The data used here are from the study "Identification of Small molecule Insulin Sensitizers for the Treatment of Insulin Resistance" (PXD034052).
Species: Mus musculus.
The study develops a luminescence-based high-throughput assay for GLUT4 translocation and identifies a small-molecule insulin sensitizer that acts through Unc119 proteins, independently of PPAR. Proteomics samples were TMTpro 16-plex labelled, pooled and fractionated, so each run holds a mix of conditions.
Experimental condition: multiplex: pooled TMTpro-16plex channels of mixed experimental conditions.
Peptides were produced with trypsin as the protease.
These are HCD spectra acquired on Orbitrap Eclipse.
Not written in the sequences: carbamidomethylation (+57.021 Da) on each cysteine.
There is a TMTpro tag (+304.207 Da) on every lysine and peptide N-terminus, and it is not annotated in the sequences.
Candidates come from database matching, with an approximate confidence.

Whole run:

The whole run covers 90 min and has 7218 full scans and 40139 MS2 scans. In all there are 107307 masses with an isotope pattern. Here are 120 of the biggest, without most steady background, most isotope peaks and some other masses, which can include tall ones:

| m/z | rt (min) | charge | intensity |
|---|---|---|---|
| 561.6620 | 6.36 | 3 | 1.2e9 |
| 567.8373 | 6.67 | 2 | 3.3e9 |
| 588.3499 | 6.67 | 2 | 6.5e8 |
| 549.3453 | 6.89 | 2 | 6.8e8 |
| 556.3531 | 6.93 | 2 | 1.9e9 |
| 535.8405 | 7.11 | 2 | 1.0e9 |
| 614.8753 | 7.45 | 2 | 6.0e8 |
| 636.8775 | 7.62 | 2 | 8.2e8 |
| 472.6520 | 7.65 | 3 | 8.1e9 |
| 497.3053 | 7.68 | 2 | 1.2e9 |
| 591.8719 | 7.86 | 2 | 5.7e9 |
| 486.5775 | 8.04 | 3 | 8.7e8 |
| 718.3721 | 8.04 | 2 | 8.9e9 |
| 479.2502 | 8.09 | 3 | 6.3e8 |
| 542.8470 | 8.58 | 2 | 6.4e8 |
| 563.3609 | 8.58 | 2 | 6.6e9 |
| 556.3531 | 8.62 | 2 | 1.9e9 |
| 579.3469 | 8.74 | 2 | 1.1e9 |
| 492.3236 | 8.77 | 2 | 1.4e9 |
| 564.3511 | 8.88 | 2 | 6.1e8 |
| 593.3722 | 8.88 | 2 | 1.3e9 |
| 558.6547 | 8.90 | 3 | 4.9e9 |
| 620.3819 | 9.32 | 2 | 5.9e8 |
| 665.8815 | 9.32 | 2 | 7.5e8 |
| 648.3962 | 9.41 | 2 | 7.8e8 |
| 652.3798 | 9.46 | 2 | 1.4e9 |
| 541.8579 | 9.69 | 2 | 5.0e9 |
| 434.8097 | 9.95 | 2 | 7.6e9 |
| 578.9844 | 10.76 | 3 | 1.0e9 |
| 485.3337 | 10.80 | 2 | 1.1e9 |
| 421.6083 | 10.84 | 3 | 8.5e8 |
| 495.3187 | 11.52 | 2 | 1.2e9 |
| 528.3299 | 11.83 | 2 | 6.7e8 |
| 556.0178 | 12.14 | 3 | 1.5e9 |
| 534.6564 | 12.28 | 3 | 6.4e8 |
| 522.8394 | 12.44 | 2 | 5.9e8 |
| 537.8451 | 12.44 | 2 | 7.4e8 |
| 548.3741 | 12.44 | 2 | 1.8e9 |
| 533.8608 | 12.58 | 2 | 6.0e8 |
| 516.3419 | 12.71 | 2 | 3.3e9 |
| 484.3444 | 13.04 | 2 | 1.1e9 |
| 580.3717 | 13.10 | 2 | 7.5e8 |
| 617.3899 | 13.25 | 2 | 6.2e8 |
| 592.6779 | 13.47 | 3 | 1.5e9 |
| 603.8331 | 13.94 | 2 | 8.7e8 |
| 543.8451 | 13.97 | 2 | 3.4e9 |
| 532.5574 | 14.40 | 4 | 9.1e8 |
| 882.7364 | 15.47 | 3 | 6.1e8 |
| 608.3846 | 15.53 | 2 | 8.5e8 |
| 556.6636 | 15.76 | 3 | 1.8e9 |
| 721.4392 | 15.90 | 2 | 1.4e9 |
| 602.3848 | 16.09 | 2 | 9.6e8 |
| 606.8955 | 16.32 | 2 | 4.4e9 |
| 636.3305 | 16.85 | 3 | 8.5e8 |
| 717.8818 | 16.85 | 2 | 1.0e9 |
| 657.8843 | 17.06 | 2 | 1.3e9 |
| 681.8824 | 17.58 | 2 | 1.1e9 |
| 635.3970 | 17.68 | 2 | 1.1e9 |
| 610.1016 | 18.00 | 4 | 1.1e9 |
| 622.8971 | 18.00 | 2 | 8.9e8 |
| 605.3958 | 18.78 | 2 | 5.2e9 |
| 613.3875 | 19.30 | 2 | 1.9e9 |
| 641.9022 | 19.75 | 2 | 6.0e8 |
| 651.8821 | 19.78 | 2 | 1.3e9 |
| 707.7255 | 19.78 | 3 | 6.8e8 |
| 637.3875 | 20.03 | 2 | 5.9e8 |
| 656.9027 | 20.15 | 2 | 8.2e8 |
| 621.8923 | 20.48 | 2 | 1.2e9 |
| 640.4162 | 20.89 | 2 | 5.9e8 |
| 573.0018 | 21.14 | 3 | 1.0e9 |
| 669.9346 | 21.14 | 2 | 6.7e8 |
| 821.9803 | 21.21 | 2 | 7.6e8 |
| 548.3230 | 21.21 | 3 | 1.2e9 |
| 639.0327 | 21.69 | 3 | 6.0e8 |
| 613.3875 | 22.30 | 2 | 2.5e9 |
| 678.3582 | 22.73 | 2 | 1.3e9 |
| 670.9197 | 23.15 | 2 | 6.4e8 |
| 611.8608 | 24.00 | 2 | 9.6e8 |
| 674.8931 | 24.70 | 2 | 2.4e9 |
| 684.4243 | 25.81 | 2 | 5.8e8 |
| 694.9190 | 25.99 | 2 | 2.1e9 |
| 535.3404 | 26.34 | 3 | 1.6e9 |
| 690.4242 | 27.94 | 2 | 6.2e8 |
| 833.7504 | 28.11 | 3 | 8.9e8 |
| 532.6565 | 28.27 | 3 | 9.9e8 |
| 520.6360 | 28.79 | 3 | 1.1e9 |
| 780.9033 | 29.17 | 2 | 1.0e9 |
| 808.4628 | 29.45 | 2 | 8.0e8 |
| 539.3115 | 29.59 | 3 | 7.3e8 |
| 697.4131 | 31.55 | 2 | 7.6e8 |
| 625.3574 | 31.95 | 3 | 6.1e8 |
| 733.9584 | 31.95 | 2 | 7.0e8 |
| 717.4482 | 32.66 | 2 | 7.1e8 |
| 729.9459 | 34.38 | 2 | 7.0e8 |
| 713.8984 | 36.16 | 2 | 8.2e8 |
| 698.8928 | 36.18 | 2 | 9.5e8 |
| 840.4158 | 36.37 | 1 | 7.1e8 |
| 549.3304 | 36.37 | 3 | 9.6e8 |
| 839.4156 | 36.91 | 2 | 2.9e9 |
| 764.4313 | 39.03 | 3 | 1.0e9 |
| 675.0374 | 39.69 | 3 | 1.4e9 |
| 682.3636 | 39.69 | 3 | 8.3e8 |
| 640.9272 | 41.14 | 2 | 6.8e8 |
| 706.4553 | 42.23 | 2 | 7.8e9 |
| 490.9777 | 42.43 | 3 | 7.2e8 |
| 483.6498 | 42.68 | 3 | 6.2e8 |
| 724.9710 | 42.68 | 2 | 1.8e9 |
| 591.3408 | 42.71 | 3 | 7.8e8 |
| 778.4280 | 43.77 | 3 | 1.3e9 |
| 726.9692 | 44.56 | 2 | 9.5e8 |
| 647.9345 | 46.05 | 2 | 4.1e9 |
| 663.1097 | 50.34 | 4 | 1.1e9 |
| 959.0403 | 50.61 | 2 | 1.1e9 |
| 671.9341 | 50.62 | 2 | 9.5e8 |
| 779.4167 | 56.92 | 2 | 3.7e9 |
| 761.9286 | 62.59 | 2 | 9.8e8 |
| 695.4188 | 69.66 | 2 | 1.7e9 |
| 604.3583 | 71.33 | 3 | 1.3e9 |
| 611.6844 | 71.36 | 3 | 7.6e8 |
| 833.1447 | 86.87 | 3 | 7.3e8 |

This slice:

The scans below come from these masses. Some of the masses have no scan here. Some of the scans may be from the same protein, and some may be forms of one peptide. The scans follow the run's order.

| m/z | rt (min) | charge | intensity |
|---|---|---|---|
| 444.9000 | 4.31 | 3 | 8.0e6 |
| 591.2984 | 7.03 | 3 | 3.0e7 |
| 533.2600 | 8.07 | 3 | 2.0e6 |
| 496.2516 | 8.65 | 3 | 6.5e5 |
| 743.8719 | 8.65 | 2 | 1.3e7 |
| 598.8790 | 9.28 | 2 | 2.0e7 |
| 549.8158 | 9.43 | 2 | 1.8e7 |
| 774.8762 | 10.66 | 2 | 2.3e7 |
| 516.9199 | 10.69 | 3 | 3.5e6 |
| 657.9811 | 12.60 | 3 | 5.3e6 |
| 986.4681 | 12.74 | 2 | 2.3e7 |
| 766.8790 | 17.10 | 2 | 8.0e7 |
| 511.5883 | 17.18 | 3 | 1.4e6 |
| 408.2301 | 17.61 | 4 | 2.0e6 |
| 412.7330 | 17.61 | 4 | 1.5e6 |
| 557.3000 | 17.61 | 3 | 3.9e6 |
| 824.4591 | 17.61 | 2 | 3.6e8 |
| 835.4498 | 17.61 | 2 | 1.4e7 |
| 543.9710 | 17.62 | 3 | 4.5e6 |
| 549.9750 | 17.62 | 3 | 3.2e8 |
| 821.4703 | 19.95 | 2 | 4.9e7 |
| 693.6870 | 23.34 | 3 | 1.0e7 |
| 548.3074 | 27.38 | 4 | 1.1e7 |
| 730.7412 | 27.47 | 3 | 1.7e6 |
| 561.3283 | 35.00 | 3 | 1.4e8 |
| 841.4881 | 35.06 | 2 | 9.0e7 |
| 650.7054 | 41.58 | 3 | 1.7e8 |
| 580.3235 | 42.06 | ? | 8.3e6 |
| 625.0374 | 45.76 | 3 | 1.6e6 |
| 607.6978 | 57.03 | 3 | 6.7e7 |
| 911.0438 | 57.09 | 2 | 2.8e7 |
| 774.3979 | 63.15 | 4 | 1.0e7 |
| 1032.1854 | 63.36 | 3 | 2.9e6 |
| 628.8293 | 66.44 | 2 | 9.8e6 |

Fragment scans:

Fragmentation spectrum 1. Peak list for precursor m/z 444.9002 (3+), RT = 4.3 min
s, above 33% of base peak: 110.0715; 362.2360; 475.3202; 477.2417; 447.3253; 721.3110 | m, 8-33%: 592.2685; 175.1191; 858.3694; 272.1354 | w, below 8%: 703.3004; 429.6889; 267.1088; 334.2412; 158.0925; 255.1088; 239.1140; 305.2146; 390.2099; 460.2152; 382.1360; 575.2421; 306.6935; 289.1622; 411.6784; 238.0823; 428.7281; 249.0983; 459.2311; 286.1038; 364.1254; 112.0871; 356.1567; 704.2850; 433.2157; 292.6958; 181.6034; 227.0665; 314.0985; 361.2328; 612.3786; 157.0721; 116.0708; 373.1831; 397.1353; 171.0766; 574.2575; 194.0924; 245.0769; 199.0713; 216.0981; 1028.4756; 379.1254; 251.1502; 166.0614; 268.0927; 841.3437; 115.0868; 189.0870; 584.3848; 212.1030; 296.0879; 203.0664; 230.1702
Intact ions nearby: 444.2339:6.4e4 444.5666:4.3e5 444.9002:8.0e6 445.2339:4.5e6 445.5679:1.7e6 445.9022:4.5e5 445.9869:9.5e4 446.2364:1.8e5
Likeliest peptide: GIHEDSTNR
Est. probability: 0.99
Ions assigned: {"immonium H": 110.0715, "immonium R-NH3": 112.0871, "y1-NH3": 158.0925, "internal ST-H2O": 171.0766, "y1": 175.1191, "internal ST": 189.0870, "internal DS": 203.0664, "internal TN": 216.0981, "internal ED-H2O": 227.0665, "internal HE-CO": 239.1140, "internal ED": 245.0769, "internal HE-H2O": 249.0983, "internal IH": 251.1502, "internal HE": 267.1088, "y2-NH3": 272.1354, "y2": 289.1622, "intact tag": 305.2146, "b3^2": 306.6935, "a1": 334.2412, "b1": 362.2360, "internal HED-H2O": 364.1254, "y3-NH3": 373.1831, "internal HED": 382.1360, "y3": 390.2099, "b5^2": 428.7281, "y7^2": 429.6889, "a2": 447.3253, "y4-H2O": 459.2311, "y4-NH3": 460.2152, "b2": 475.3202, "y4": 477.2417, "y5-H2O": 574.2575, "y5-NH3": 575.2421, "a3": 584.3848, "y5": 592.2685, "b3": 612.3786, "y6-H2O": 703.3004, "y6-NH3": 704.2850, "y6": 721.3110, "y7-NH3": 841.3437, "y7": 858.3694}

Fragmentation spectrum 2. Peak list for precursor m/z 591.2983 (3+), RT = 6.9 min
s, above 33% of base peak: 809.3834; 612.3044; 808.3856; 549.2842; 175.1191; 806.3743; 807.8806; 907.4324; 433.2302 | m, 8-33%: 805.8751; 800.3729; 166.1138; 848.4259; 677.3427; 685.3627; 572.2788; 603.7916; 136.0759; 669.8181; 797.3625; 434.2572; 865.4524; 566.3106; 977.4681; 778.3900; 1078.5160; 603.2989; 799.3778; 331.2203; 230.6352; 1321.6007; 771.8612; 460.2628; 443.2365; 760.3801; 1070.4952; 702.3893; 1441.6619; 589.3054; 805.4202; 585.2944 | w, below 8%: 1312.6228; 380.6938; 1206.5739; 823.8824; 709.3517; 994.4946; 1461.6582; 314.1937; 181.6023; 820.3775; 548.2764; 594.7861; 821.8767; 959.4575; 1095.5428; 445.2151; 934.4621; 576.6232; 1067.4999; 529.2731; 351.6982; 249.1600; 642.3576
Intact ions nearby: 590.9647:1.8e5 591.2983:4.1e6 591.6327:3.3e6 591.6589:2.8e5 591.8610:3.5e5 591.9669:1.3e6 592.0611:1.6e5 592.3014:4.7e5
Likeliest peptide: EDQTEYLEERR
Est. probability: 0.99
Ions assigned: {"immonium Y": 136.0759, "y2^2": 166.1138, "y1": 175.1191, "y3^2": 230.6352, "y2-NH3": 314.1937, "y2": 331.2203, "y5^2": 351.6982, "y6^2": 433.2302, "b1": 434.2572, "y3-NH3": 443.2365, "y3": 460.2628, "y8^2": 548.2764, "b2": 549.2842, "y4-NH3": 572.2788, "precursor-H2O^3": 585.2944, "y4": 589.3054, "y9-H2O^2": 603.2989, "y9-NH3^2": 603.7916, "y9^2": 612.3044, "y10^2": 669.8181, "b3": 677.3427, "y5-NH3": 685.3627, "y5": 702.3893, "b4-H2O": 760.3801, "b4": 778.3900, "y6-NH3": 848.4259, "y6": 865.4524, "b5": 907.4324, "y7-NH3": 977.4681, "y7": 994.4946, "b6": 1070.4952, "y8-NH3": 1078.5160, "y8": 1095.5428, "y9-NH3": 1206.5739, "b8": 1312.6228, "y10-NH3": 1321.6007, "b9": 1441.6619}

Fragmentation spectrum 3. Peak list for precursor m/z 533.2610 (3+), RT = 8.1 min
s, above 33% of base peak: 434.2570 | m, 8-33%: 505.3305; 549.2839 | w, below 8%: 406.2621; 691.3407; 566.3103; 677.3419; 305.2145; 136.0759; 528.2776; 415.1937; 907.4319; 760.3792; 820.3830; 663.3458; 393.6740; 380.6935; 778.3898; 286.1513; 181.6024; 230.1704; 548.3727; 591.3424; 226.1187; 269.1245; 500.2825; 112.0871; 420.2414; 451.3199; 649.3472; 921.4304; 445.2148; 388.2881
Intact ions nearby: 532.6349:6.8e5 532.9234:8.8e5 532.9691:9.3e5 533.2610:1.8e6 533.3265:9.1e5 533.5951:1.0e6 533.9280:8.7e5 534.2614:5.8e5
Against scan 2, this peptide measures about 174.11 Da lighter. The peaks in common include scan 2's b1, b2, b3, b4 and b5. Moved by the same mass: that scan's y3 to 286.1513 (y2 here), y4 to 415.1937 (y3 here), y5 to 528.2776 (y4 here), y6 to 691.3407 (y5 here), y7 to 820.3830 (y6 here).
Likeliest peptide: EDQTEYLEE[Dehydrated]R
Est. probability: 0.85
Also possible: none of these [0.15]
Ions assigned: {"immonium R-NH3": 112.0871, "immonium Y": 136.0759, "y2-NH3": 269.1245, "y2": 286.1513, "intact tag": 305.2145, "a1": 406.2621, "y3": 415.1937, "b1": 434.2570, "y4": 528.2776, "b2": 549.2839, "a3": 649.3472, "b3": 677.3419, "y5": 691.3407, "b4-H2O": 760.3792, "b4": 778.3898, "y6": 820.3830, "b5": 907.4319, "y7": 921.4304}

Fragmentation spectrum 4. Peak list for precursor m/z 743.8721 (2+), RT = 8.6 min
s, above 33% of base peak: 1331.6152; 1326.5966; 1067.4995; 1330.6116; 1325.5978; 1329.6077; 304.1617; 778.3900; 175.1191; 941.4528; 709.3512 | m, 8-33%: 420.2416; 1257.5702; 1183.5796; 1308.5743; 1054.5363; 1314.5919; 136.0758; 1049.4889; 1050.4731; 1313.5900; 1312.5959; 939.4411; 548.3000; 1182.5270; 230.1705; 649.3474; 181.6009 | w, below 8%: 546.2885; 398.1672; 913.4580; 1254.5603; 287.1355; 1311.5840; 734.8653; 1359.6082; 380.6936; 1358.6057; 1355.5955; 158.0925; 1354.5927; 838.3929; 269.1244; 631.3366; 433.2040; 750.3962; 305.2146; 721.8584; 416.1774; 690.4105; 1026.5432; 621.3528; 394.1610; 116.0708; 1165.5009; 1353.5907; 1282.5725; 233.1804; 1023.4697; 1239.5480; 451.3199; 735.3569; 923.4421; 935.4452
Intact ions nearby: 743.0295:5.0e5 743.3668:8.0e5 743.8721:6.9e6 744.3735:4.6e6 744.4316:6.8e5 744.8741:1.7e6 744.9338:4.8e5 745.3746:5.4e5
Compared with scan 2, the neutral mass is about 285.14 Da lighter. Recurring here: that scan's y1. Shifted by that mass: scan 2's y4 to 304.1617 (y2 here), y7 to 709.3512 (y5 here).
Likeliest peptide: DQTEYLEER
Est. probability: 0.99
Ions assigned: {"immonium Y": 136.0758, "y1-NH3": 158.0925, "y1": 175.1191, "y2-NH3": 287.1355, "y2": 304.1617, "intact tag": 305.2146, "internal TEY": 394.1610, "y3-NH3": 416.1774, "b1": 420.2416, "y3": 433.2040, "y4": 546.2885, "b2": 548.3000, "a3": 621.3528, "b3-H2O": 631.3366, "b3": 649.3474, "y5": 709.3512, "precursor-H2O^2": 734.8653, "precursor-NH3^2": 735.3569, "a4": 750.3962, "b4": 778.3900, "y6": 838.3929, "a5": 913.4580, "b5-H2O": 923.4421, "y7": 939.4411, "b5": 941.4528, "a6": 1026.5432, "y8-H2O": 1049.4889, "y8-NH3": 1050.4731, "b6": 1054.5363, "y8": 1067.4995, "b7": 1183.5796}

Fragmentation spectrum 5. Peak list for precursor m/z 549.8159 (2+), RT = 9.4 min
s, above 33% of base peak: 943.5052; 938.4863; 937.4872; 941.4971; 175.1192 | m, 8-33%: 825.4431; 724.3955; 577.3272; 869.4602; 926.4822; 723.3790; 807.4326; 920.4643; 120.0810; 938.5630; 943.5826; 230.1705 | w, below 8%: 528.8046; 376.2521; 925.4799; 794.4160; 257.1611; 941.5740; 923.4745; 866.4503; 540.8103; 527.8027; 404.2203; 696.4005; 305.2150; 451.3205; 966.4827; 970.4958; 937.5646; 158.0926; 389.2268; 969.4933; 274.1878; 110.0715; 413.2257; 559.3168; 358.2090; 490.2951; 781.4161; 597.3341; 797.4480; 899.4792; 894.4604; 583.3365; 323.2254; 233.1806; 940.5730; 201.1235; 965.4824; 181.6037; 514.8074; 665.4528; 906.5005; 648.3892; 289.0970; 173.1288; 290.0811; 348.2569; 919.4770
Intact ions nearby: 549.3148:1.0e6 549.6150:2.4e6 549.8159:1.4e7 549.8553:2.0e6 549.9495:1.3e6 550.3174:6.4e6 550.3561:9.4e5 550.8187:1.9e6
Likeliest peptide: AGGSFTVR
Est. probability: 0.99
Ions assigned: {"immonium F": 120.0810, "y1-NH3": 158.0926, "y1": 175.1192, "y2-NH3": 257.1611, "y2": 274.1878, "intact tag": 305.2150, "a1": 348.2569, "y3-NH3": 358.2090, "b1": 376.2521, "b3": 490.2951, "precursor-H2O^2": 540.8103, "b4-H2O": 559.3168, "b4": 577.3272, "a5": 696.4005, "y7": 723.3790, "b5": 724.3955, "a6": 797.4480, "b6-H2O": 807.4326, "b6": 825.4431, "b7-H2O": 906.5005}

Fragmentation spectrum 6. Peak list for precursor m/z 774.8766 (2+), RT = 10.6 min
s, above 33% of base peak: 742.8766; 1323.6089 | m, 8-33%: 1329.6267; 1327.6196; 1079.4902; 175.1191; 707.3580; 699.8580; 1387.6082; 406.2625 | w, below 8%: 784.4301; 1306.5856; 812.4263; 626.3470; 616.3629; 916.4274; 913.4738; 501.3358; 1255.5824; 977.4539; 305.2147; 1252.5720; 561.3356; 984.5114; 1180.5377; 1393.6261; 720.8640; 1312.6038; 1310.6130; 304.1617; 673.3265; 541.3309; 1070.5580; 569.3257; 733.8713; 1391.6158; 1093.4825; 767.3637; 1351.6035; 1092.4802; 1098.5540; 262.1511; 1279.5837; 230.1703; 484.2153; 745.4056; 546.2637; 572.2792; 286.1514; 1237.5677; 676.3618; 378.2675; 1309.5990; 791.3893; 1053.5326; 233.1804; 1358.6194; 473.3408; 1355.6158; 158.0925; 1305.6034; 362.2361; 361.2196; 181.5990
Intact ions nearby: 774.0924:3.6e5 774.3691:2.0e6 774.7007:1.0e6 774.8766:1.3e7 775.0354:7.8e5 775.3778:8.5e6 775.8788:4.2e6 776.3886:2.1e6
Likeliest peptide: TYGWTANM[Oxidation]ER
Est. probability: 0.90
Ions assigned: {"y1-NH3": 158.0925, "y1": 175.1191, "y2-H2O": 286.1514, "y2": 304.1617, "intact tag": 305.2147, "a1": 378.2675, "b1": 406.2625, "a2": 541.3309, "b2": 569.3257, "y5-CH4SO": 572.2792, "b3": 626.3470, "y6-CH4SO": 673.3265, "precursor-CH4SO^2": 742.8766, "a4": 784.4301, "b4": 812.4263, "b5": 913.4738, "y8-CH4SO": 916.4274, "b6": 984.5114, "a7": 1070.5580, "y9-CH4SO": 1079.4902, "b7": 1098.5540}

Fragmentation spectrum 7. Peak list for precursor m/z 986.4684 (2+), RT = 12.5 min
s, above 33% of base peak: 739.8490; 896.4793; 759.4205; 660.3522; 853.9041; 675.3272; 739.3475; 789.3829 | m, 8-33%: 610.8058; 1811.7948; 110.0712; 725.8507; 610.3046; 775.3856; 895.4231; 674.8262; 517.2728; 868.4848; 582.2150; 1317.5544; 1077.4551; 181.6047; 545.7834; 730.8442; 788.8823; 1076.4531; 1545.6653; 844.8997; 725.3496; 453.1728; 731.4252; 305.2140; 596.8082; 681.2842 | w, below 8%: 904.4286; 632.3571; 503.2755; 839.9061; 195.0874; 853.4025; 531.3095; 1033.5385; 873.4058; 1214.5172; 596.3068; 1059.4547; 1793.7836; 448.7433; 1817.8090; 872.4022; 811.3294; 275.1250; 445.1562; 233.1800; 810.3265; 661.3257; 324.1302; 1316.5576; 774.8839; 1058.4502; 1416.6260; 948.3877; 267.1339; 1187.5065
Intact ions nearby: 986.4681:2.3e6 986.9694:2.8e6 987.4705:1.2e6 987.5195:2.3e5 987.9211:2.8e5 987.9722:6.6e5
Likeliest peptide: PEEVHHGEEEVETF
Est. probability: 0.99
Ions assigned: {"immonium H": 110.0712, "y2": 267.1339, "intact tag": 305.2140, "internal HGE": 324.1302, "internal GEEE": 445.1562, "internal HGEE": 453.1728, "b2": 531.3095, "b7^2": 545.7834, "b8^2": 610.3046, "b8^2 isotope": 610.8058, "a3": 632.3571, "b3": 660.3522, "b9^2": 674.8262, "a4": 731.4252, "b10^2": 739.3475, "b4": 759.4205, "b11^2": 788.8823, "b12^2": 853.4025, "a5": 868.4848, "b5": 896.4793, "b6": 1033.5385, "y9-H2O": 1058.4502, "y9-H2O isotope": 1059.4547, "y9": 1076.4531, "y9 isotope": 1077.4551}

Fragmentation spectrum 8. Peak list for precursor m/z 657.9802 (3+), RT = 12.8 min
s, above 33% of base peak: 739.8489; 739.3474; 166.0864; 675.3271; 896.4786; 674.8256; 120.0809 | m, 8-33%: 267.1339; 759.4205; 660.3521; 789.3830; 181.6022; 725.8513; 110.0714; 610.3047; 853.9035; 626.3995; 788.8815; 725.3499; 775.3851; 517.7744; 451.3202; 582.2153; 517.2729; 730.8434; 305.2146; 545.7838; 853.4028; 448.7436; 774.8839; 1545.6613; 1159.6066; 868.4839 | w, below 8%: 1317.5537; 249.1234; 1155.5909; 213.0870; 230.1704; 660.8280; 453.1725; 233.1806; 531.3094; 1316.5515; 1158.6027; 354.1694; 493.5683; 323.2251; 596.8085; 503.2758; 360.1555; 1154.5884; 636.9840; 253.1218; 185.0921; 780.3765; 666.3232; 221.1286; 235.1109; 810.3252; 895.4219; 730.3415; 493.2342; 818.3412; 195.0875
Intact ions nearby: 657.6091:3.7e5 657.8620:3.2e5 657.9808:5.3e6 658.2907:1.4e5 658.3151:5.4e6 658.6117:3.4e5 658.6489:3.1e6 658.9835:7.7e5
The same neutral mass as scan 7, in a different charge state and at about the same time. Shared peaks include scan 7's b5, b7^2, b8^2, b9^2, b10^2, b11^2, b12^2 and y2.
Likeliest peptide: PEEVHHGEEEVETF
Est. probability: 0.99
Ions assigned: {"immonium H": 110.0714, "immonium F": 120.0809, "y1": 166.0864, "internal HG": 195.0875, "y2-H2O": 249.1234, "y2": 267.1339, "intact tag": 305.2146, "b5^2": 448.7436, "internal HGEE": 453.1725, "b6^2": 517.2729, "b6^2 isotope": 517.7744, "b2": 531.3094, "b7^2": 545.7838, "b8^2": 610.3047, "b3": 660.3521, "b9^2": 674.8256, "b9^2 isotope": 675.3271, "b10-H2O^2": 730.3415, "b10^2": 739.3474, "b10^2 isotope": 739.8489, "b4": 759.4205, "b11^2": 788.8815, "b11^2 isotope": 789.3830, "b12^2": 853.4028, "b12^2 isotope": 853.9035, "a5": 868.4839, "b5": 896.4786}

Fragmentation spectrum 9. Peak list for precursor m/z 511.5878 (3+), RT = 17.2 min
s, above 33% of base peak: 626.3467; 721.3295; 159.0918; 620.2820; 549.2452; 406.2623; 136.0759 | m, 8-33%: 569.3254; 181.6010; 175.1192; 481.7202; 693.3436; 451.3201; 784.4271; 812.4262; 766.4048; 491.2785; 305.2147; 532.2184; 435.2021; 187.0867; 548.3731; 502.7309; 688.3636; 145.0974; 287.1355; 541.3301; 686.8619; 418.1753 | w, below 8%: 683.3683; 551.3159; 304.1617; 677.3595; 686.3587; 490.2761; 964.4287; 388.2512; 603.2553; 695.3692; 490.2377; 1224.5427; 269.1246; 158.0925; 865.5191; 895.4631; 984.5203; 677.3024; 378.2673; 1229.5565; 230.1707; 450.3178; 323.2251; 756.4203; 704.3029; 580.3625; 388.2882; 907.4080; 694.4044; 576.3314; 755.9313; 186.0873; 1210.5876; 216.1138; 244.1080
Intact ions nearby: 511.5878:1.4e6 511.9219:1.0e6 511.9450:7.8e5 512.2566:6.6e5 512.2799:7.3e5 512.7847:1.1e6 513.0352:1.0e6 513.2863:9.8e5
Relative to scan 6, this peptide measures about 16.00 Da lighter. Shared peaks include that scan's b1, b2, b3, b4, b6, y1 and y2.
Likeliest peptide: TYGWTANMER
Est. probability: 0.99
Ions assigned: {"immonium Y": 136.0759, "y1-NH3": 158.0925, "immonium W": 159.0918, "y1": 175.1192, "internal AN": 186.0873, "internal GW-CO": 216.1138, "internal GW": 244.1080, "y2-NH3": 287.1355, "y2": 304.1617, "intact tag": 305.2147, "a1": 378.2673, "b1": 406.2623, "y3-NH3": 418.1753, "y3": 435.2021, "y4-NH3": 532.2184, "a2": 541.3301, "y4": 549.2452, "b2-H2O": 551.3159, "b2": 569.3254, "y5-NH3": 603.2553, "y5": 620.2820, "b3": 626.3467, "y6-NH3": 704.3029, "y6": 721.3295, "a4": 784.4271, "b4": 812.4262, "b5-H2O": 895.4631, "y7": 907.4080, "y8": 964.4287, "b6": 984.5203}

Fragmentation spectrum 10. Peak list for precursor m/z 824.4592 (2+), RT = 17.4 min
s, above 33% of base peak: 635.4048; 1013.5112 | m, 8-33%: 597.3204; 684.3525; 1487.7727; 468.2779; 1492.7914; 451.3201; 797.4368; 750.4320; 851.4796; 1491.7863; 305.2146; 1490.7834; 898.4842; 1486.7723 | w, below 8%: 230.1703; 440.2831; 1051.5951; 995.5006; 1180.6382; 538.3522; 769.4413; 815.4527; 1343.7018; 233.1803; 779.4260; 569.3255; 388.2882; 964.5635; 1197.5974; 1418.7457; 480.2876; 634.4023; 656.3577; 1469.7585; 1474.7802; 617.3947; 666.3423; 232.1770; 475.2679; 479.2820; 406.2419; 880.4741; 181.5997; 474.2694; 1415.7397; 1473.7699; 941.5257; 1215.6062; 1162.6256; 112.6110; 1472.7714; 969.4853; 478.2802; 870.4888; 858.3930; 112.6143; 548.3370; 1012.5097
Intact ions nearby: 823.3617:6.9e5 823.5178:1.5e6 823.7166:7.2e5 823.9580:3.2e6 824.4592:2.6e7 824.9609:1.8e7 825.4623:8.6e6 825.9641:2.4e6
Likeliest peptide: YESLTDPSK
Est. probability: 0.99
Ions assigned: {"intact tag": 305.2146, "a1": 440.2831, "y1": 451.3201, "b1": 468.2779, "y6-NH3^2": 474.2694, "y2": 538.3522, "a2": 569.3255, "b2": 597.3204, "y3-H2O": 617.3947, "y3": 635.4048, "a3": 656.3577, "b3-H2O": 666.3423, "b3": 684.3525, "y4": 750.4320, "a4": 769.4413, "b4-H2O": 779.4260, "b4": 797.4368, "precursor-H2O^2": 815.4527, "y5": 851.4796, "a5": 870.4888, "b5-H2O": 880.4741, "b5": 898.4842, "y6": 964.5635, "b6-H2O": 995.5006, "b6": 1013.5112, "y7": 1051.5951, "y8-H2O": 1162.6256, "y8": 1180.6382, "b8": 1197.5974}

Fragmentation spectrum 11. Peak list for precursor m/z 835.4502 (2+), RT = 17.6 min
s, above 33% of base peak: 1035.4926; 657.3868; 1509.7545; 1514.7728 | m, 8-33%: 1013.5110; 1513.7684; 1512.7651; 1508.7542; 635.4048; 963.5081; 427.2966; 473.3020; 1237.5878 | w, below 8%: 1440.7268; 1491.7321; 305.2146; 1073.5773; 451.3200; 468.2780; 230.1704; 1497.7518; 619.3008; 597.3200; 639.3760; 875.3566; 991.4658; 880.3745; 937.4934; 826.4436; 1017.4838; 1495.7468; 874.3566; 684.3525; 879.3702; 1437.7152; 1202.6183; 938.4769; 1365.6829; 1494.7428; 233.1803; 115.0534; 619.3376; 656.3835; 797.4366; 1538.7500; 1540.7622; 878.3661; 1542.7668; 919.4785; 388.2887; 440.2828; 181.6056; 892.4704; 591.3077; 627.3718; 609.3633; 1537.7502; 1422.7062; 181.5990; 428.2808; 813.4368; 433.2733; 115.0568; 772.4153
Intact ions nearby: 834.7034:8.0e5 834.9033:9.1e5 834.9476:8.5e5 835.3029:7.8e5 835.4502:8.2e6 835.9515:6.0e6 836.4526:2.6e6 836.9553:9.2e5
Compared with scan 10, the neutral mass is about 21.98 Da heavier. Shared peaks include that scan's b1, b2, b3, b4, y1 and y3. Moved by the same mass: that scan's b6 to 1035.4926, y4 to 772.4153, y7 to 1073.5773, y8 to 1202.6183.
Likeliest peptide: YESLTDPSK plus a sodium ion in place of a proton (+21.982 Da), site not determined
Est. probability: 0.90
Ions assigned: {"intact tag": 305.2146, "a1": 440.2828, "y1": 451.3200, "b1": 468.2780, "b2": 597.3200, "y3": 635.4048, "b3": 684.3525, "y4": 772.4153, "b4": 797.4366, "precursor-H2O^2": 826.4436, "b6-H2O": 1017.4838, "b6": 1035.4926, "y7": 1073.5773, "y8": 1202.6183}

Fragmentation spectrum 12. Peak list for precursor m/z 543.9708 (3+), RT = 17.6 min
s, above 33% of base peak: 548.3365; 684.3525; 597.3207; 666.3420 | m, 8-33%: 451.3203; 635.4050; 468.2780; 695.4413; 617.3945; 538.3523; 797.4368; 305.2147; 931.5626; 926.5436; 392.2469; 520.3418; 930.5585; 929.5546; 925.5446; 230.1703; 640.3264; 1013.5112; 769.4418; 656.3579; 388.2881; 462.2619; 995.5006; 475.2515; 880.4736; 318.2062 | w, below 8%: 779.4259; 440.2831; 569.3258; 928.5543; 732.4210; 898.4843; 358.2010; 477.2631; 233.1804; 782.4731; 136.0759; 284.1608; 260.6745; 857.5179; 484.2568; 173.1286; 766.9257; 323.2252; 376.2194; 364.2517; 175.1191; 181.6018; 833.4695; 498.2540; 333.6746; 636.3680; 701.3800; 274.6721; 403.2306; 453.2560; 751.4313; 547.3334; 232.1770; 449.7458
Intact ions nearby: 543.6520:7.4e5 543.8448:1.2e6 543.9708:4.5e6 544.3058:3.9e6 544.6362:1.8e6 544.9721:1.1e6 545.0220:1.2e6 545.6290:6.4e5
Compared with scan 10, the neutral mass is about 18.01 Da lighter. Recurring here: that scan's b1, b2, b3, b4, b5, y1, y2 and y3. Shifted by that mass: scan 10's b6 to 995.5006, y4 to 732.4210, y5 to 833.4695.
Likeliest peptide: YESLTD[Dehydrated]PSK
Est. probability: 0.90
Ions assigned: {"immonium Y": 136.0759, "y2-H2O^2": 260.6745, "intact tag": 305.2147, "y3^2": 318.2062, "y4-NH3^2": 358.2010, "a1": 440.2831, "y1": 451.3203, "b1": 468.2780, "y2-H2O": 520.3418, "y2": 538.3523, "a2": 569.3258, "b2": 597.3207, "y3-H2O": 617.3945, "y3": 635.4050, "a3": 656.3579, "b3-H2O": 666.3420, "b3": 684.3525, "y4": 732.4210, "a4": 769.4418, "b4-H2O": 779.4259, "b4": 797.4368, "y5": 833.4695, "b5-H2O": 880.4736, "b5": 898.4843, "b6": 995.5006}

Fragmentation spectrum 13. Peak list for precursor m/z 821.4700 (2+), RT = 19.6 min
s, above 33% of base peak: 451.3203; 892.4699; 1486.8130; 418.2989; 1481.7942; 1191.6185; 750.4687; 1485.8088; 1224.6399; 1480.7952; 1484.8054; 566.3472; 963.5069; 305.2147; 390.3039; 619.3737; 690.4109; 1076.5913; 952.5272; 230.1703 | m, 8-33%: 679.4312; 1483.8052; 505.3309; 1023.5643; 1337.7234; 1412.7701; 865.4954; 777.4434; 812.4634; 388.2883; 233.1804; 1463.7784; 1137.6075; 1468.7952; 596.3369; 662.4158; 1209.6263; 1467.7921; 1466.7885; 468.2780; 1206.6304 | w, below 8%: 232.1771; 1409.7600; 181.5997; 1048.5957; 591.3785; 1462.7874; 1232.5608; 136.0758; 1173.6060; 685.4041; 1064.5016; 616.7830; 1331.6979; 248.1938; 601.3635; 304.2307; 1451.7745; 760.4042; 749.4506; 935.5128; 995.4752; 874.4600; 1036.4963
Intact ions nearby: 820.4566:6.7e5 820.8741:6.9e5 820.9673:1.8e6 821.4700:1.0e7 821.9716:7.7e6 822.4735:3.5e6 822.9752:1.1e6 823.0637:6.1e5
Likeliest peptide: ISNASDALDK
Est. probability: 0.99
Ions assigned: {"intact tag": 305.2147, "a1": 390.3039, "b1": 418.2989, "y1": 451.3203, "b2": 505.3309, "y2": 566.3472, "a3": 591.3785, "b3-H2O": 601.3635, "b3": 619.3737, "a4": 662.4158, "y3": 679.4312, "b4": 690.4109, "a5": 749.4506, "y4": 750.4687, "b5": 777.4434, "precursor-H2O^2": 812.4634, "y5": 865.4954, "b6-H2O": 874.4600, "b6": 892.4699, "a7": 935.5128, "y6": 952.5272, "b7": 963.5069, "y7": 1023.5643, "a8": 1048.5957, "b8": 1076.5913, "y8": 1137.6075, "b9-H2O": 1173.6060, "b9": 1191.6185, "y9-H2O": 1206.6304, "y9": 1224.6399}

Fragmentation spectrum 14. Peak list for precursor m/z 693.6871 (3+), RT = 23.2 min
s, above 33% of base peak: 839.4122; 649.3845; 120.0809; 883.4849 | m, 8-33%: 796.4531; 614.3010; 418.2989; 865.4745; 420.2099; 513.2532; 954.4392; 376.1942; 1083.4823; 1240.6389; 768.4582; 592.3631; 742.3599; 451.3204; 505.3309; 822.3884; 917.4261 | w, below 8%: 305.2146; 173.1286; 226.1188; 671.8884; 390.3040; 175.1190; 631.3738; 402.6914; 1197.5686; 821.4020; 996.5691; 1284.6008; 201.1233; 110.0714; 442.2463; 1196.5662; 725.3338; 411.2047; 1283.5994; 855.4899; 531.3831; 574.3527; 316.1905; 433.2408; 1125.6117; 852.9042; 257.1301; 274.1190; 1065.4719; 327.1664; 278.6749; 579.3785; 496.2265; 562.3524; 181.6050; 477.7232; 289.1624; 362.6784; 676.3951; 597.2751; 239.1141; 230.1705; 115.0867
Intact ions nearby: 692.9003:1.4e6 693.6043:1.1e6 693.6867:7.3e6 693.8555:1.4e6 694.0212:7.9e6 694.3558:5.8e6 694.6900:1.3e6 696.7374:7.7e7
Likeliest peptide: LSSGFSLEDPQTHSNR
Est. probability: 0.99
Ions assigned: {"immonium H": 110.0714, "immonium F": 120.0809, "internal SL-CO": 173.1286, "y1": 175.1190, "internal SL": 201.1233, "internal PQ": 226.1188, "internal TH": 239.1141, "y4^2": 257.1301, "y2": 289.1624, "intact tag": 305.2146, "internal PQT": 327.1664, "y6-H2O^2": 362.6784, "y3": 376.1942, "a1": 390.3040, "y7-H2O^2": 411.2047, "b1": 418.2989, "y7^2": 420.2099, "y8^2": 477.7232, "y4-NH3": 496.2265, "b2": 505.3309, "y4": 513.2532, "b3-H2O": 574.3527, "b3": 592.3631, "y5-NH3": 597.2751, "y5": 614.3010, "b4-H2O": 631.3738, "b4": 649.3845, "y6-NH3": 725.3338, "y6": 742.3599, "a5": 768.4582, "b5": 796.4531, "y7-H2O": 821.4020, "y7-NH3": 822.3884, "y7": 839.4122, "a6": 855.4899, "b6-H2O": 865.4745, "b6": 883.4849, "y8": 954.4392, "b7": 996.5691, "y9-H2O": 1065.4719, "y9": 1083.4823, "b8": 1125.6117, "y10": 1196.5662, "y10 isotope": 1197.5686, "b9": 1240.6389, "y11": 1283.5994, "y11 isotope": 1284.6008}

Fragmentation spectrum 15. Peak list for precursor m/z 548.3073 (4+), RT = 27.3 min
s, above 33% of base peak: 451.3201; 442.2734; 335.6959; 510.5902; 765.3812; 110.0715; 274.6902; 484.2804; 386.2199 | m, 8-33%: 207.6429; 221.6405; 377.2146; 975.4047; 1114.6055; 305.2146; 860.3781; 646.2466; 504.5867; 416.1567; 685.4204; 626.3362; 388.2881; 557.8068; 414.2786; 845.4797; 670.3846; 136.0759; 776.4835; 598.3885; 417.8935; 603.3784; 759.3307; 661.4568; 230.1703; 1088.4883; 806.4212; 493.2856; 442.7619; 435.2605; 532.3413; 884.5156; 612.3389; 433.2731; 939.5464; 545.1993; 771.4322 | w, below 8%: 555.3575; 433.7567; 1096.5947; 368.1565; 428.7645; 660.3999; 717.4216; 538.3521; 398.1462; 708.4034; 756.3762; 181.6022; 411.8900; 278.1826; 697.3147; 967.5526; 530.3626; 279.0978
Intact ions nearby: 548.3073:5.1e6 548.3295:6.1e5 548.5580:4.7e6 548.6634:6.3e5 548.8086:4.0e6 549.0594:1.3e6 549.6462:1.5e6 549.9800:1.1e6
Likeliest peptide: HLDTLTEHYDIPK
Est. probability: 0.99
Ions assigned: {"immonium H": 110.0715, "immonium Y": 136.0759, "b1^2": 221.6405, "y2^2": 274.6902, "b2^2": 278.1826, "internal YD": 279.0978, "intact tag": 305.2146, "b3^2": 335.6959, "internal TEH": 368.1565, "b4-H2O^2": 377.2146, "b4^2": 386.2199, "a1": 414.2786, "internal HYD": 416.1567, "b8^3": 417.8935, "b5-H2O^2": 433.7567, "b1": 442.2734, "b5^2": 442.7619, "y1": 451.3201, "b6-H2O^2": 484.2804, "b6^2": 493.2856, "b10^3": 510.5902, "y2-H2O": 530.3626, "internal EHYD": 545.1993, "b2": 555.3575, "b7^2": 557.8068, "b8^2": 626.3362, "y3": 661.4568, "b3": 670.3846, "b10-H2O^2": 756.3762, "b10^2": 765.3812, "b4": 771.4322, "y4": 776.4835, "b5": 884.5156, "y5": 939.5464, "b6-H2O": 967.5526, "b7-H2O": 1096.5947, "b7": 1114.6055}

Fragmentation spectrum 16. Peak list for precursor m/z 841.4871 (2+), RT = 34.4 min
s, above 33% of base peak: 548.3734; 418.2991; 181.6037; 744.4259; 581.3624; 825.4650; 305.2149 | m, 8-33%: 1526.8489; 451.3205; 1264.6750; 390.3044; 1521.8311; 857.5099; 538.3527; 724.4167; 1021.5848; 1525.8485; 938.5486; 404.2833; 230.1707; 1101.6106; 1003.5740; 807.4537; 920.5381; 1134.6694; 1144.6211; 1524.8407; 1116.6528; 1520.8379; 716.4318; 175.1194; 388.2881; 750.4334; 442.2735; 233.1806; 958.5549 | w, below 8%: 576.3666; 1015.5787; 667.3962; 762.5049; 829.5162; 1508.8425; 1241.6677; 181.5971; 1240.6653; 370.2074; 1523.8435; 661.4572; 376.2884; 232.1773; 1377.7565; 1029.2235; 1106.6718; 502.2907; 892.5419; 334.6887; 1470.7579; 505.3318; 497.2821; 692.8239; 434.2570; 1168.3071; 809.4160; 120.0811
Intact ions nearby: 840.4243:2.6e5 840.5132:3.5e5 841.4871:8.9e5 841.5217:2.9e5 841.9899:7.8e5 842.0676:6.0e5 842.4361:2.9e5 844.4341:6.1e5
Likeliest peptide: IYYITGESK
Est. probability: 0.99
Ions assigned: {"intact tag": 305.2149, "a1": 390.3044, "b1": 418.2991, "y1": 451.3205, "y2": 538.3527, "b2": 581.3624, "y3": 667.3962, "a3": 716.4318, "y4": 724.4167, "b3": 744.4259, "y5-H2O": 807.4537, "y5": 825.4650, "a4": 829.5162, "b4": 857.5099, "y6-H2O": 920.5381, "y6": 938.5486, "b5": 958.5549, "b6": 1015.5787, "y7": 1101.6106, "b7": 1144.6211, "y8": 1264.6750}

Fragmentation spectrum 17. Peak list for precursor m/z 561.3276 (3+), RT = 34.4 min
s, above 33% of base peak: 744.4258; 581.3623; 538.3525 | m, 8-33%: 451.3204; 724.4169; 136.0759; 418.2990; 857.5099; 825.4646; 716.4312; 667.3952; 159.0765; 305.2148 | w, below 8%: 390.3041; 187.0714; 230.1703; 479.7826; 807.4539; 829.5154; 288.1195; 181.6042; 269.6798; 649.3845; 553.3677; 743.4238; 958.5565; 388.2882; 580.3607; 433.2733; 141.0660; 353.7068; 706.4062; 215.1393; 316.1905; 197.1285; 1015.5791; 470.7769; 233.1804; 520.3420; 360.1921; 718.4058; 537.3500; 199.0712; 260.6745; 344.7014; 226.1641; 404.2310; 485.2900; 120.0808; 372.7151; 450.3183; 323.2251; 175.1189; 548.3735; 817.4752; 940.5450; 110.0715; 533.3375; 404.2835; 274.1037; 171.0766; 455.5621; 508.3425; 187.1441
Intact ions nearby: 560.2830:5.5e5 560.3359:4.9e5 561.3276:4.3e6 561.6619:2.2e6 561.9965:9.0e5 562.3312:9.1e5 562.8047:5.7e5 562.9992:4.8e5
The same neutral mass as scan 16, in a different charge state and at about the same time. Shared peaks include scan 16's b4, b5, b6, y1, y2, y3, y4 and y5.
Likeliest peptide: IYYITGESK
Est. probability: 0.99
Ions assigned: {"immonium Y": 136.0759, "internal TG-H2O": 141.0660, "internal TG": 159.0765, "internal GE": 187.0714, "internal IT-CO": 187.1441, "internal IT-H2O": 197.1285, "internal IT": 215.1393, "y1^2": 226.1641, "y2-H2O^2": 260.6745, "y2^2": 269.6798, "internal GES": 274.1037, "internal TGE": 288.1195, "intact tag": 305.2148, "y4-H2O^2": 353.7068, "a1": 390.3041, "y5-H2O^2": 404.2310, "b1": 418.2990, "y1": 451.3204, "y2-H2O": 520.3420, "y2": 538.3525, "a2": 553.3677, "b2": 581.3623, "y3-H2O": 649.3845, "y3": 667.3952, "y4-H2O": 706.4062, "a3": 716.4312, "y4": 724.4169, "b3": 744.4258, "y5-H2O": 807.4539, "y5": 825.4646, "a4": 829.5154, "b4": 857.5099, "b5-H2O": 940.5450, "b5": 958.5565, "b6": 1015.5791}

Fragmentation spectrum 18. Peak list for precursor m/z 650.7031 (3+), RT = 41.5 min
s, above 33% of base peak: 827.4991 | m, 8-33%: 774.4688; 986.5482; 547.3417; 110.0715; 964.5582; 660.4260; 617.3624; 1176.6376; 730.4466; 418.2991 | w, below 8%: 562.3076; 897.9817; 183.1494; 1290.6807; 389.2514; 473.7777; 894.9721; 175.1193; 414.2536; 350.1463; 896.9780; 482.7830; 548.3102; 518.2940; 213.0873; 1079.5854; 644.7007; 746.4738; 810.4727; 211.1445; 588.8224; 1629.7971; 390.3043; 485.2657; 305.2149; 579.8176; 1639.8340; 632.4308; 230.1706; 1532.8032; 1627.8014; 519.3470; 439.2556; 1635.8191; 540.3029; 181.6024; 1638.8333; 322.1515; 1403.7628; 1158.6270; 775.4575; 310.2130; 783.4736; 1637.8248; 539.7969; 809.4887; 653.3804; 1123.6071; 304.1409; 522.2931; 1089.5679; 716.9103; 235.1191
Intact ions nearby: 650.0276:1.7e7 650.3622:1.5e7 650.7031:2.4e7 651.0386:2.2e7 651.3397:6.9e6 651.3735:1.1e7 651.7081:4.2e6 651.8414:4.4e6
Likeliest peptide: LEINPDHPIVETLR
Est. probability: 0.99
Ions assigned: {"immonium H": 110.0715, "y1": 175.1193, "internal PI-CO": 183.1494, "internal PI": 211.1445, "internal PD": 213.0873, "internal HP": 235.1191, "intact tag": 305.2149, "internal PIV": 310.2130, "internal PDH": 350.1463, "y3": 389.2514, "a1": 390.3043, "y7^2": 414.2536, "b1": 418.2991, "internal PIVE": 439.2556, "y8-H2O^2": 473.7777, "y8^2": 482.7830, "y4": 518.2940, "a2": 519.3470, "internal PIVET": 540.3029, "b2": 547.3417, "b7^2": 562.3076, "y10-H2O^2": 579.8176, "y10^2": 588.8224, "y5": 617.3624, "a3": 632.4308, "precursor-H2O^3": 644.7007, "b3": 660.4260, "b10^2": 716.9103, "y6": 730.4466, "a4": 746.4738, "b4": 774.4688, "y7-H2O": 809.4887, "y7-NH3": 810.4727, "y7": 827.4991, "y8": 964.5582, "b6": 986.5482, "y9": 1079.5854, "b7": 1123.6071, "y10-H2O": 1158.6270, "y10": 1176.6376, "y11": 1290.6807, "y12": 1403.7628, "y13": 1532.8032}

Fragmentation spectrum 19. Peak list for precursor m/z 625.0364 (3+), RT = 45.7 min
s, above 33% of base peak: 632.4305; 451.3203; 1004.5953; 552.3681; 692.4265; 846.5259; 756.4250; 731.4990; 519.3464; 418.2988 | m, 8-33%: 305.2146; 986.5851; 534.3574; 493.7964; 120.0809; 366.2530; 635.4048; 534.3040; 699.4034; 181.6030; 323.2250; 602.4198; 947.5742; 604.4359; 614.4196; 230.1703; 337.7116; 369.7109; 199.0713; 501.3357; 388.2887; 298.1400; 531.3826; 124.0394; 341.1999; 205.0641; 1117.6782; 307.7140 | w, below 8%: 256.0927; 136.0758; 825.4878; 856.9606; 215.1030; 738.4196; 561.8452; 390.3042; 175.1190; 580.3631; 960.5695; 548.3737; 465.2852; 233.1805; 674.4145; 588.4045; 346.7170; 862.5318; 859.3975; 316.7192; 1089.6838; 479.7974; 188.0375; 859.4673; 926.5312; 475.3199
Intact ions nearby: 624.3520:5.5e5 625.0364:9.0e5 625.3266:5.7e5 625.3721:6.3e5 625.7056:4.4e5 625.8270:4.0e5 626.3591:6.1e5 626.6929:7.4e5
Likeliest peptide: LTIVDTGIGM[Oxidation]TK
Est. probability: 0.50
Also possible: LTLVDTGIGM[Oxidation]TK [0.50]
The sequence fits with Ile and with Leu.
Ions assigned (first sequence): {"internal GM[Oxidation]": 205.0641, "internal VD": 215.1030, "intact tag": 305.2146, "y3-H2O^2": 341.1999, "y4-H2O^2": 369.7109, "a1": 390.3042, "b1": 418.2988, "y1": 451.3203, "b2-H2O": 501.3357, "b2": 519.3464, "y2-H2O": 534.3574, "y2": 552.3681, "a3": 604.4359, "b3-H2O": 614.4196, "b3": 632.4305, "y3-CH4SO": 635.4048, "y4-CH4SO": 692.4265, "y3": 699.4034, "b4": 731.4990, "y4-H2O": 738.4196, "y4": 756.4250, "b5": 846.5259, "y6-CH4SO": 862.5318, "y6": 926.5312, "b6": 947.5742, "b7-H2O": 986.5851, "b7": 1004.5953, "a8": 1089.6838, "b8": 1117.6782}

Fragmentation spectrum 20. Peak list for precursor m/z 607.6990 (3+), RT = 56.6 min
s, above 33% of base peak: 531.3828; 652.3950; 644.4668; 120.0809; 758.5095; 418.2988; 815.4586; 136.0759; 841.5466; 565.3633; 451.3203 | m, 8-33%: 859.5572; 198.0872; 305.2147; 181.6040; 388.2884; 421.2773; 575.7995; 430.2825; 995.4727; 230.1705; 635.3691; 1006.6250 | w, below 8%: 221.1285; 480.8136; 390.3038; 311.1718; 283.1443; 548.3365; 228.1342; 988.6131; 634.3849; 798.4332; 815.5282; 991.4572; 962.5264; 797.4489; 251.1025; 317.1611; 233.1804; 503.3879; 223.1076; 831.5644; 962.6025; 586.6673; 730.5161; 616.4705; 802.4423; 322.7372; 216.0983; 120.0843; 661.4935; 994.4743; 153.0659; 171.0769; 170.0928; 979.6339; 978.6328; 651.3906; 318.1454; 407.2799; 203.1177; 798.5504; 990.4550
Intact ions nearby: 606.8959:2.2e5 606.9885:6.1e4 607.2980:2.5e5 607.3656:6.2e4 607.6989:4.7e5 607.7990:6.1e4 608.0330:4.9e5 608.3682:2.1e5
Likeliest peptide: LIINTFYSNK
Est. probability: 0.99
Ions assigned: {"immonium F": 120.0809, "immonium Y": 136.0759, "internal NT-H2O": 198.0872, "internal NT": 216.0983, "internal YS-CO": 223.1076, "internal IN": 228.1342, "internal YS": 251.1025, "intact tag": 305.2147, "a1": 390.3038, "b1": 418.2988, "y1": 451.3203, "a2": 503.3879, "b2": 531.3828, "y2-NH3": 548.3365, "y2": 565.3633, "a3": 616.4705, "y3-H2O": 634.3849, "y3-NH3": 635.3691, "b3": 644.4668, "y3": 652.3950, "a4": 730.5161, "b4": 758.5095, "y4-H2O": 797.4489, "y4-NH3": 798.4332, "y4": 815.4586, "a5": 831.5644, "b5-H2O": 841.5466, "b5": 859.5572, "y5": 962.5264, "a6": 978.6328, "a6 isotope": 979.6339, "b6-H2O": 988.6131, "b6": 1006.6250}

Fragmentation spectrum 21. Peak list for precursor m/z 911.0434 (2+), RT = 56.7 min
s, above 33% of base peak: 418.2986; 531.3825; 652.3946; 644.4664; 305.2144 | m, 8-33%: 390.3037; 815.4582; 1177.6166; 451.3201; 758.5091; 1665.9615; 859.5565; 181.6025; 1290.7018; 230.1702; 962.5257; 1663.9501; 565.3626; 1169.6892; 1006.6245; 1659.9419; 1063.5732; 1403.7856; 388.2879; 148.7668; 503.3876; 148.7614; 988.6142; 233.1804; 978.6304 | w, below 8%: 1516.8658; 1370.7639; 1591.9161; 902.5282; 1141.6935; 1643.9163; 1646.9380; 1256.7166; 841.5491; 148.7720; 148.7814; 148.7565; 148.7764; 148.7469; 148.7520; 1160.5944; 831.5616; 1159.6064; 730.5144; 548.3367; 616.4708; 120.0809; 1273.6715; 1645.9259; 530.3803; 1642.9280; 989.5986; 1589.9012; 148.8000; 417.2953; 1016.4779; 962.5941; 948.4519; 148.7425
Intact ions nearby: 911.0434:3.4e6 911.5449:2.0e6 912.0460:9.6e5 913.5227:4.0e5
Same neutral mass as scan 20, in a different charge state and at about the same time. The peaks in common include that scan's b4, b5, b6, y1, y2, y3, y4 and y5.
Likeliest peptide: LIINTFYSNK
Est. probability: 0.99
Ions assigned: {"immonium F": 120.0809, "intact tag": 305.2144, "a1": 390.3037, "b1": 418.2986, "y1": 451.3201, "a2": 503.3876, "b2": 531.3825, "y2-NH3": 548.3367, "y2": 565.3626, "a3": 616.4708, "b3": 644.4664, "y3": 652.3946, "a4": 730.5144, "b4": 758.5091, "y4": 815.4582, "a5": 831.5616, "b5-H2O": 841.5491, "b5": 859.5565, "precursor-NH3^2": 902.5282, "y5": 962.5257, "a6": 978.6304, "b6-H2O": 988.6142, "b6-NH3": 989.5986, "b6": 1006.6245, "y6": 1063.5732, "a7": 1141.6935, "y7-H2O": 1159.6064, "y7-NH3": 1160.5944, "b7": 1169.6892, "y7": 1177.6166, "b8": 1256.7166, "y8-NH3": 1273.6715, "y8": 1290.7018, "b9": 1370.7639, "y9": 1403.7856}

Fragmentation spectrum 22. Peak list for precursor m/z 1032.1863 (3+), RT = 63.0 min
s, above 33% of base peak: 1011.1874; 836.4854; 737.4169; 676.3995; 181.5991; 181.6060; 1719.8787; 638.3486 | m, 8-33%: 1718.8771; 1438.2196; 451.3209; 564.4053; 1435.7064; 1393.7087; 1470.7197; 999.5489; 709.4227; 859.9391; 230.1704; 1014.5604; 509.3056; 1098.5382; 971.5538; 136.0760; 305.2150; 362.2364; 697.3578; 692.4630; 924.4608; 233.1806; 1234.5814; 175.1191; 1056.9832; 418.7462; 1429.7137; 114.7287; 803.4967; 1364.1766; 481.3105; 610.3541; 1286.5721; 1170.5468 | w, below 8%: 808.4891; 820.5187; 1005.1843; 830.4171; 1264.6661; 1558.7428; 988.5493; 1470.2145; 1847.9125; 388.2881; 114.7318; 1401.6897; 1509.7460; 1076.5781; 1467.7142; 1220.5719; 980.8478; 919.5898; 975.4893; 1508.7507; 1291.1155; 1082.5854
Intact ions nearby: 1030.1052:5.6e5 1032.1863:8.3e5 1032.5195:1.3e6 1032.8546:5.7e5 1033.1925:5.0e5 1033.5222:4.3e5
Likeliest peptide: GFEVVYM[Oxidation]TEPIDEYCVQQLK with a sodium ion in place of a proton (+21.982 Da) (unlocalised)
Est. probability: 0.90
Ions assigned: {"immonium Y": 136.0760, "intact tag": 305.2150, "b1": 362.2364, "y1": 451.3209, "a2": 481.3105, "b2": 509.3056, "y2": 564.4053, "a3": 610.3541, "b3": 638.3486, "y3": 692.4630, "y8^2": 697.3578, "a4": 709.4227, "b4": 737.4169, "y4-NH3": 803.4967, "a5": 808.4891, "y4": 820.5187, "b5": 836.4854, "y11^2": 859.9391, "y5": 919.5898, "y12^2": 924.4608, "a6": 971.5538, "b6": 999.5489, "b7-CH4SO": 1082.5854, "y8": 1393.7087, "y9": 1508.7507, "y9 isotope": 1509.7460, "y11": 1718.8771, "y11 isotope": 1719.8787, "y12": 1847.9125}

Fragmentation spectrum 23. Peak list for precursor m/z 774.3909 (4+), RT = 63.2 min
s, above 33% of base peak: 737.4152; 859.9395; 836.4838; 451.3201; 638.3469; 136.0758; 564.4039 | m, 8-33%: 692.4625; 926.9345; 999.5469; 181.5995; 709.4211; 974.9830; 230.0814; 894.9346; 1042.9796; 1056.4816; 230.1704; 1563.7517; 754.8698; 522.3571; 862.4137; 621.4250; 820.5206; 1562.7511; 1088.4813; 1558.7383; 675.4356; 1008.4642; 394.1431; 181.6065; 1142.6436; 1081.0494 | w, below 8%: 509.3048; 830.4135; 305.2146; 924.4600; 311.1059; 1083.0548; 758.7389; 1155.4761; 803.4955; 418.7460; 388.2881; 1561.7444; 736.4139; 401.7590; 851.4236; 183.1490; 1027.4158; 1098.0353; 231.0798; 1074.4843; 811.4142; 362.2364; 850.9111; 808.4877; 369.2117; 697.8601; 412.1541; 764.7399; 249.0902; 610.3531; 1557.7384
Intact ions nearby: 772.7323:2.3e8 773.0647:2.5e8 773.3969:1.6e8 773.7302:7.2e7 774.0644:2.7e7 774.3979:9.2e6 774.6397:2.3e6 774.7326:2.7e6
The same neutral mass as scan 22, in a different charge state and at about the same time. Shared peaks include scan 22's b5, b6, y1, y2, y3, y4, y11^2 and y12^2.
Likeliest peptide: GFEVVYM[Oxidation]TEPIDEYCVQQLK with a sodium ion in place of a proton (+21.982 Da) (unlocalised)
Est. probability: 0.90
Ions assigned: {"immonium Y": 136.0758, "internal M[Oxidation]T-H2O": 231.0798, "internal M[Oxidation]T": 249.0902, "intact tag": 305.2146, "internal YM[Oxidation]": 311.1059, "b1": 362.2364, "internal YM[Oxidation]T-H2O": 394.1431, "internal YM[Oxidation]T": 412.1541, "y1": 451.3201, "b2": 509.3048, "y2": 564.4039, "a3": 610.3531, "b3": 638.3469, "y3-NH3": 675.4356, "y3": 692.4625, "a4": 709.4211, "b4": 737.4152, "y9^2": 754.8698, "y4-NH3": 803.4955, "a5": 808.4877, "y10^2": 811.4142, "y4": 820.5206, "b5": 836.4838, "y11-NH3^2": 851.4236, "y11^2": 859.9395, "y12^2": 924.4600, "y13^2": 974.9830, "b6": 999.5469}

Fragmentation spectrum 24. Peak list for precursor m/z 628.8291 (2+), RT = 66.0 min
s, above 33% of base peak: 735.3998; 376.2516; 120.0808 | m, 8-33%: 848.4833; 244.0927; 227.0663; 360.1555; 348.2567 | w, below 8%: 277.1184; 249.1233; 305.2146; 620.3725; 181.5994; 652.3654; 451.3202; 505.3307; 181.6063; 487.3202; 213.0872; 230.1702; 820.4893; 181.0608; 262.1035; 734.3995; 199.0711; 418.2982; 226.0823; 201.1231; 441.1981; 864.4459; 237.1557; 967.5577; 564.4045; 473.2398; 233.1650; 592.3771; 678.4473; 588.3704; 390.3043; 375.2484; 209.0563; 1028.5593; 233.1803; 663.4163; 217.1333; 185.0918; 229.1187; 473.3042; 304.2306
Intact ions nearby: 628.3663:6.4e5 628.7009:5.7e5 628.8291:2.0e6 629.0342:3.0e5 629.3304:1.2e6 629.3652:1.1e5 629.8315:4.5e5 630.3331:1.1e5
Likeliest peptide: APFDLFEN
Est. probability: 0.98
Ions assigned: {"immonium F": 120.0808, "internal DL-CO": 201.1231, "internal DL": 229.1187, "y2-H2O": 244.0927, "internal FE-CO": 249.1233, "y2": 262.1035, "internal FE": 277.1184, "intact tag": 305.2146, "a1": 348.2567, "internal PFD": 360.1555, "b1": 376.2516, "internal PFDL": 473.2398, "b2": 473.3042, "a3": 592.3771, "b3": 620.3725, "b4": 735.3998, "a5": 820.4893, "b5": 848.4833}

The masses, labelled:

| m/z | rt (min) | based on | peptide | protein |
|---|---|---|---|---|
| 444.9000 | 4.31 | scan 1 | GIHEDSTNR | Hsp90ab1 |
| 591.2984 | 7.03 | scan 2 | EDQTEYLEERR | Hsp90ab1 (or a close relative) |
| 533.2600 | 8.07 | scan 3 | EDQTEYLEE[Dehydrated]R | Hsp90ab1 (or a close relative) |
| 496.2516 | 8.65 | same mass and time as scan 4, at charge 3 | DQTEYLEER | Hsp90ab1 (or a close relative) |
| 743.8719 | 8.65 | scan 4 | DQTEYLEER | Hsp90ab1 (or a close relative) |
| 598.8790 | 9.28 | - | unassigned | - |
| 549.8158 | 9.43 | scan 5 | AGGSFTVR | Hsp90ab1 (or a close relative) |
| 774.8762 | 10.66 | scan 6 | TYGWTANM[Oxidation]ER | Hsp90ab1 (or a close relative) |
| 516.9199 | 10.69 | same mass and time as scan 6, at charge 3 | TYGWTANM[Oxidation]ER | Hsp90ab1 (or a close relative) |
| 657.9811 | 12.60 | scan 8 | PEEVHHGEEEVETF | Hsp90ab1 |
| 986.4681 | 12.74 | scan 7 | PEEVHHGEEEVETF | Hsp90ab1 |
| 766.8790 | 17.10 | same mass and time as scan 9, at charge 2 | TYGWTANMER | Hsp90ab1 (or a close relative) |
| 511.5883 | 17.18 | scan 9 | TYGWTANMER | Hsp90ab1 (or a close relative) |
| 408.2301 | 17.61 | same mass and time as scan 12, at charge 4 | YESLTD[Dehydrated]PSK | Hsp90ab1 (or a close relative) |
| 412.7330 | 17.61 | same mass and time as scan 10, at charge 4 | YESLTDPSK | Hsp90ab1 (or a close relative) |
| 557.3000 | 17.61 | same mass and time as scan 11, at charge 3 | YESLTDPSK plus a sodium ion in place of a proton (+21.982 Da), site not determined | Hsp90ab1 (or a close relative) |
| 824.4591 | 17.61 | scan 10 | YESLTDPSK | Hsp90ab1 (or a close relative) |
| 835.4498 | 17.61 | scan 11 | YESLTDPSK, carrying a sodium ion in place of a proton (+21.982 Da) at an undetermined site | Hsp90ab1 (or a close relative) |
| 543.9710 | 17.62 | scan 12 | YESLTD[Dehydrated]PSK | Hsp90ab1 (or a close relative) |
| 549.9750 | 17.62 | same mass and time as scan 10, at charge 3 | YESLTDPSK | Hsp90ab1 (or a close relative) |
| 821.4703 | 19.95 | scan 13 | ISNASDALDK | Hsp90ab1 (or a close relative) |
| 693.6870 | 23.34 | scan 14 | LSSGFSLEDPQTHSNR | Hsp90ab1 |
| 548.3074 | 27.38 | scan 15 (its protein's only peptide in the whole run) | HLDTLTEHYDIPK | Fam32a (rests on one peptide) |
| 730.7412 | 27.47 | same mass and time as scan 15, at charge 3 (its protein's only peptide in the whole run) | HLDTLTEHYDIPK | Fam32a (rests on one peptide) |
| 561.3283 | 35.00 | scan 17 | IYYITGESK | Hsp90ab1 |
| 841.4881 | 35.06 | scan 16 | IYYITGESK | Hsp90ab1 |
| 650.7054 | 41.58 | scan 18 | LEINPDHPIVETLR | Hsp90ab1 |
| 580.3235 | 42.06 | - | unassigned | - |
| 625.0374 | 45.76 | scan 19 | LTIVDTGIGM[Oxidation]TK (I or L uncertain) | Hsp90ab1 (or a close relative) |
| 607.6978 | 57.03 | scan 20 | LIINTFYSNK | Hsp90ab1 (or a close relative) |
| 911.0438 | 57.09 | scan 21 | LIINTFYSNK | Hsp90ab1 (or a close relative) |
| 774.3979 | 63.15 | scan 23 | GFEVVYM[Oxidation]TEPIDEYCVQQLK + a sodium ion in place of a proton (+21.982 Da) (site open) | Hsp90ab1 |
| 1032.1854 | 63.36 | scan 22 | GFEVVYM[Oxidation]TEPIDEYCVQQLK + a sodium ion in place of a proton (+21.982 Da) (site open) | Hsp90ab1 |
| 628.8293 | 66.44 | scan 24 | APFDLFEN | Hsp90ab1 (or a close relative) |

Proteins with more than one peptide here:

- Scans 1, 2, 3, 4, 5, 6, 7, 8, 9, 10, 11, 12, 13, 14, 16, 17, 18, 19, 20, 21, 22, 23 and 24: 16 peptides of Heat shock protein HSP 90-beta (Hsp90ab1, P11499). These scans cover residues 2-15, 27-36, 44-53, 56-64, 84-95, 161-168, 187-197, 339-346, 440-448, 483-491, 507-526, 595-604, 626-639 and 664-679 of its 724 residues. 10 of the peptides could also come from a close relative.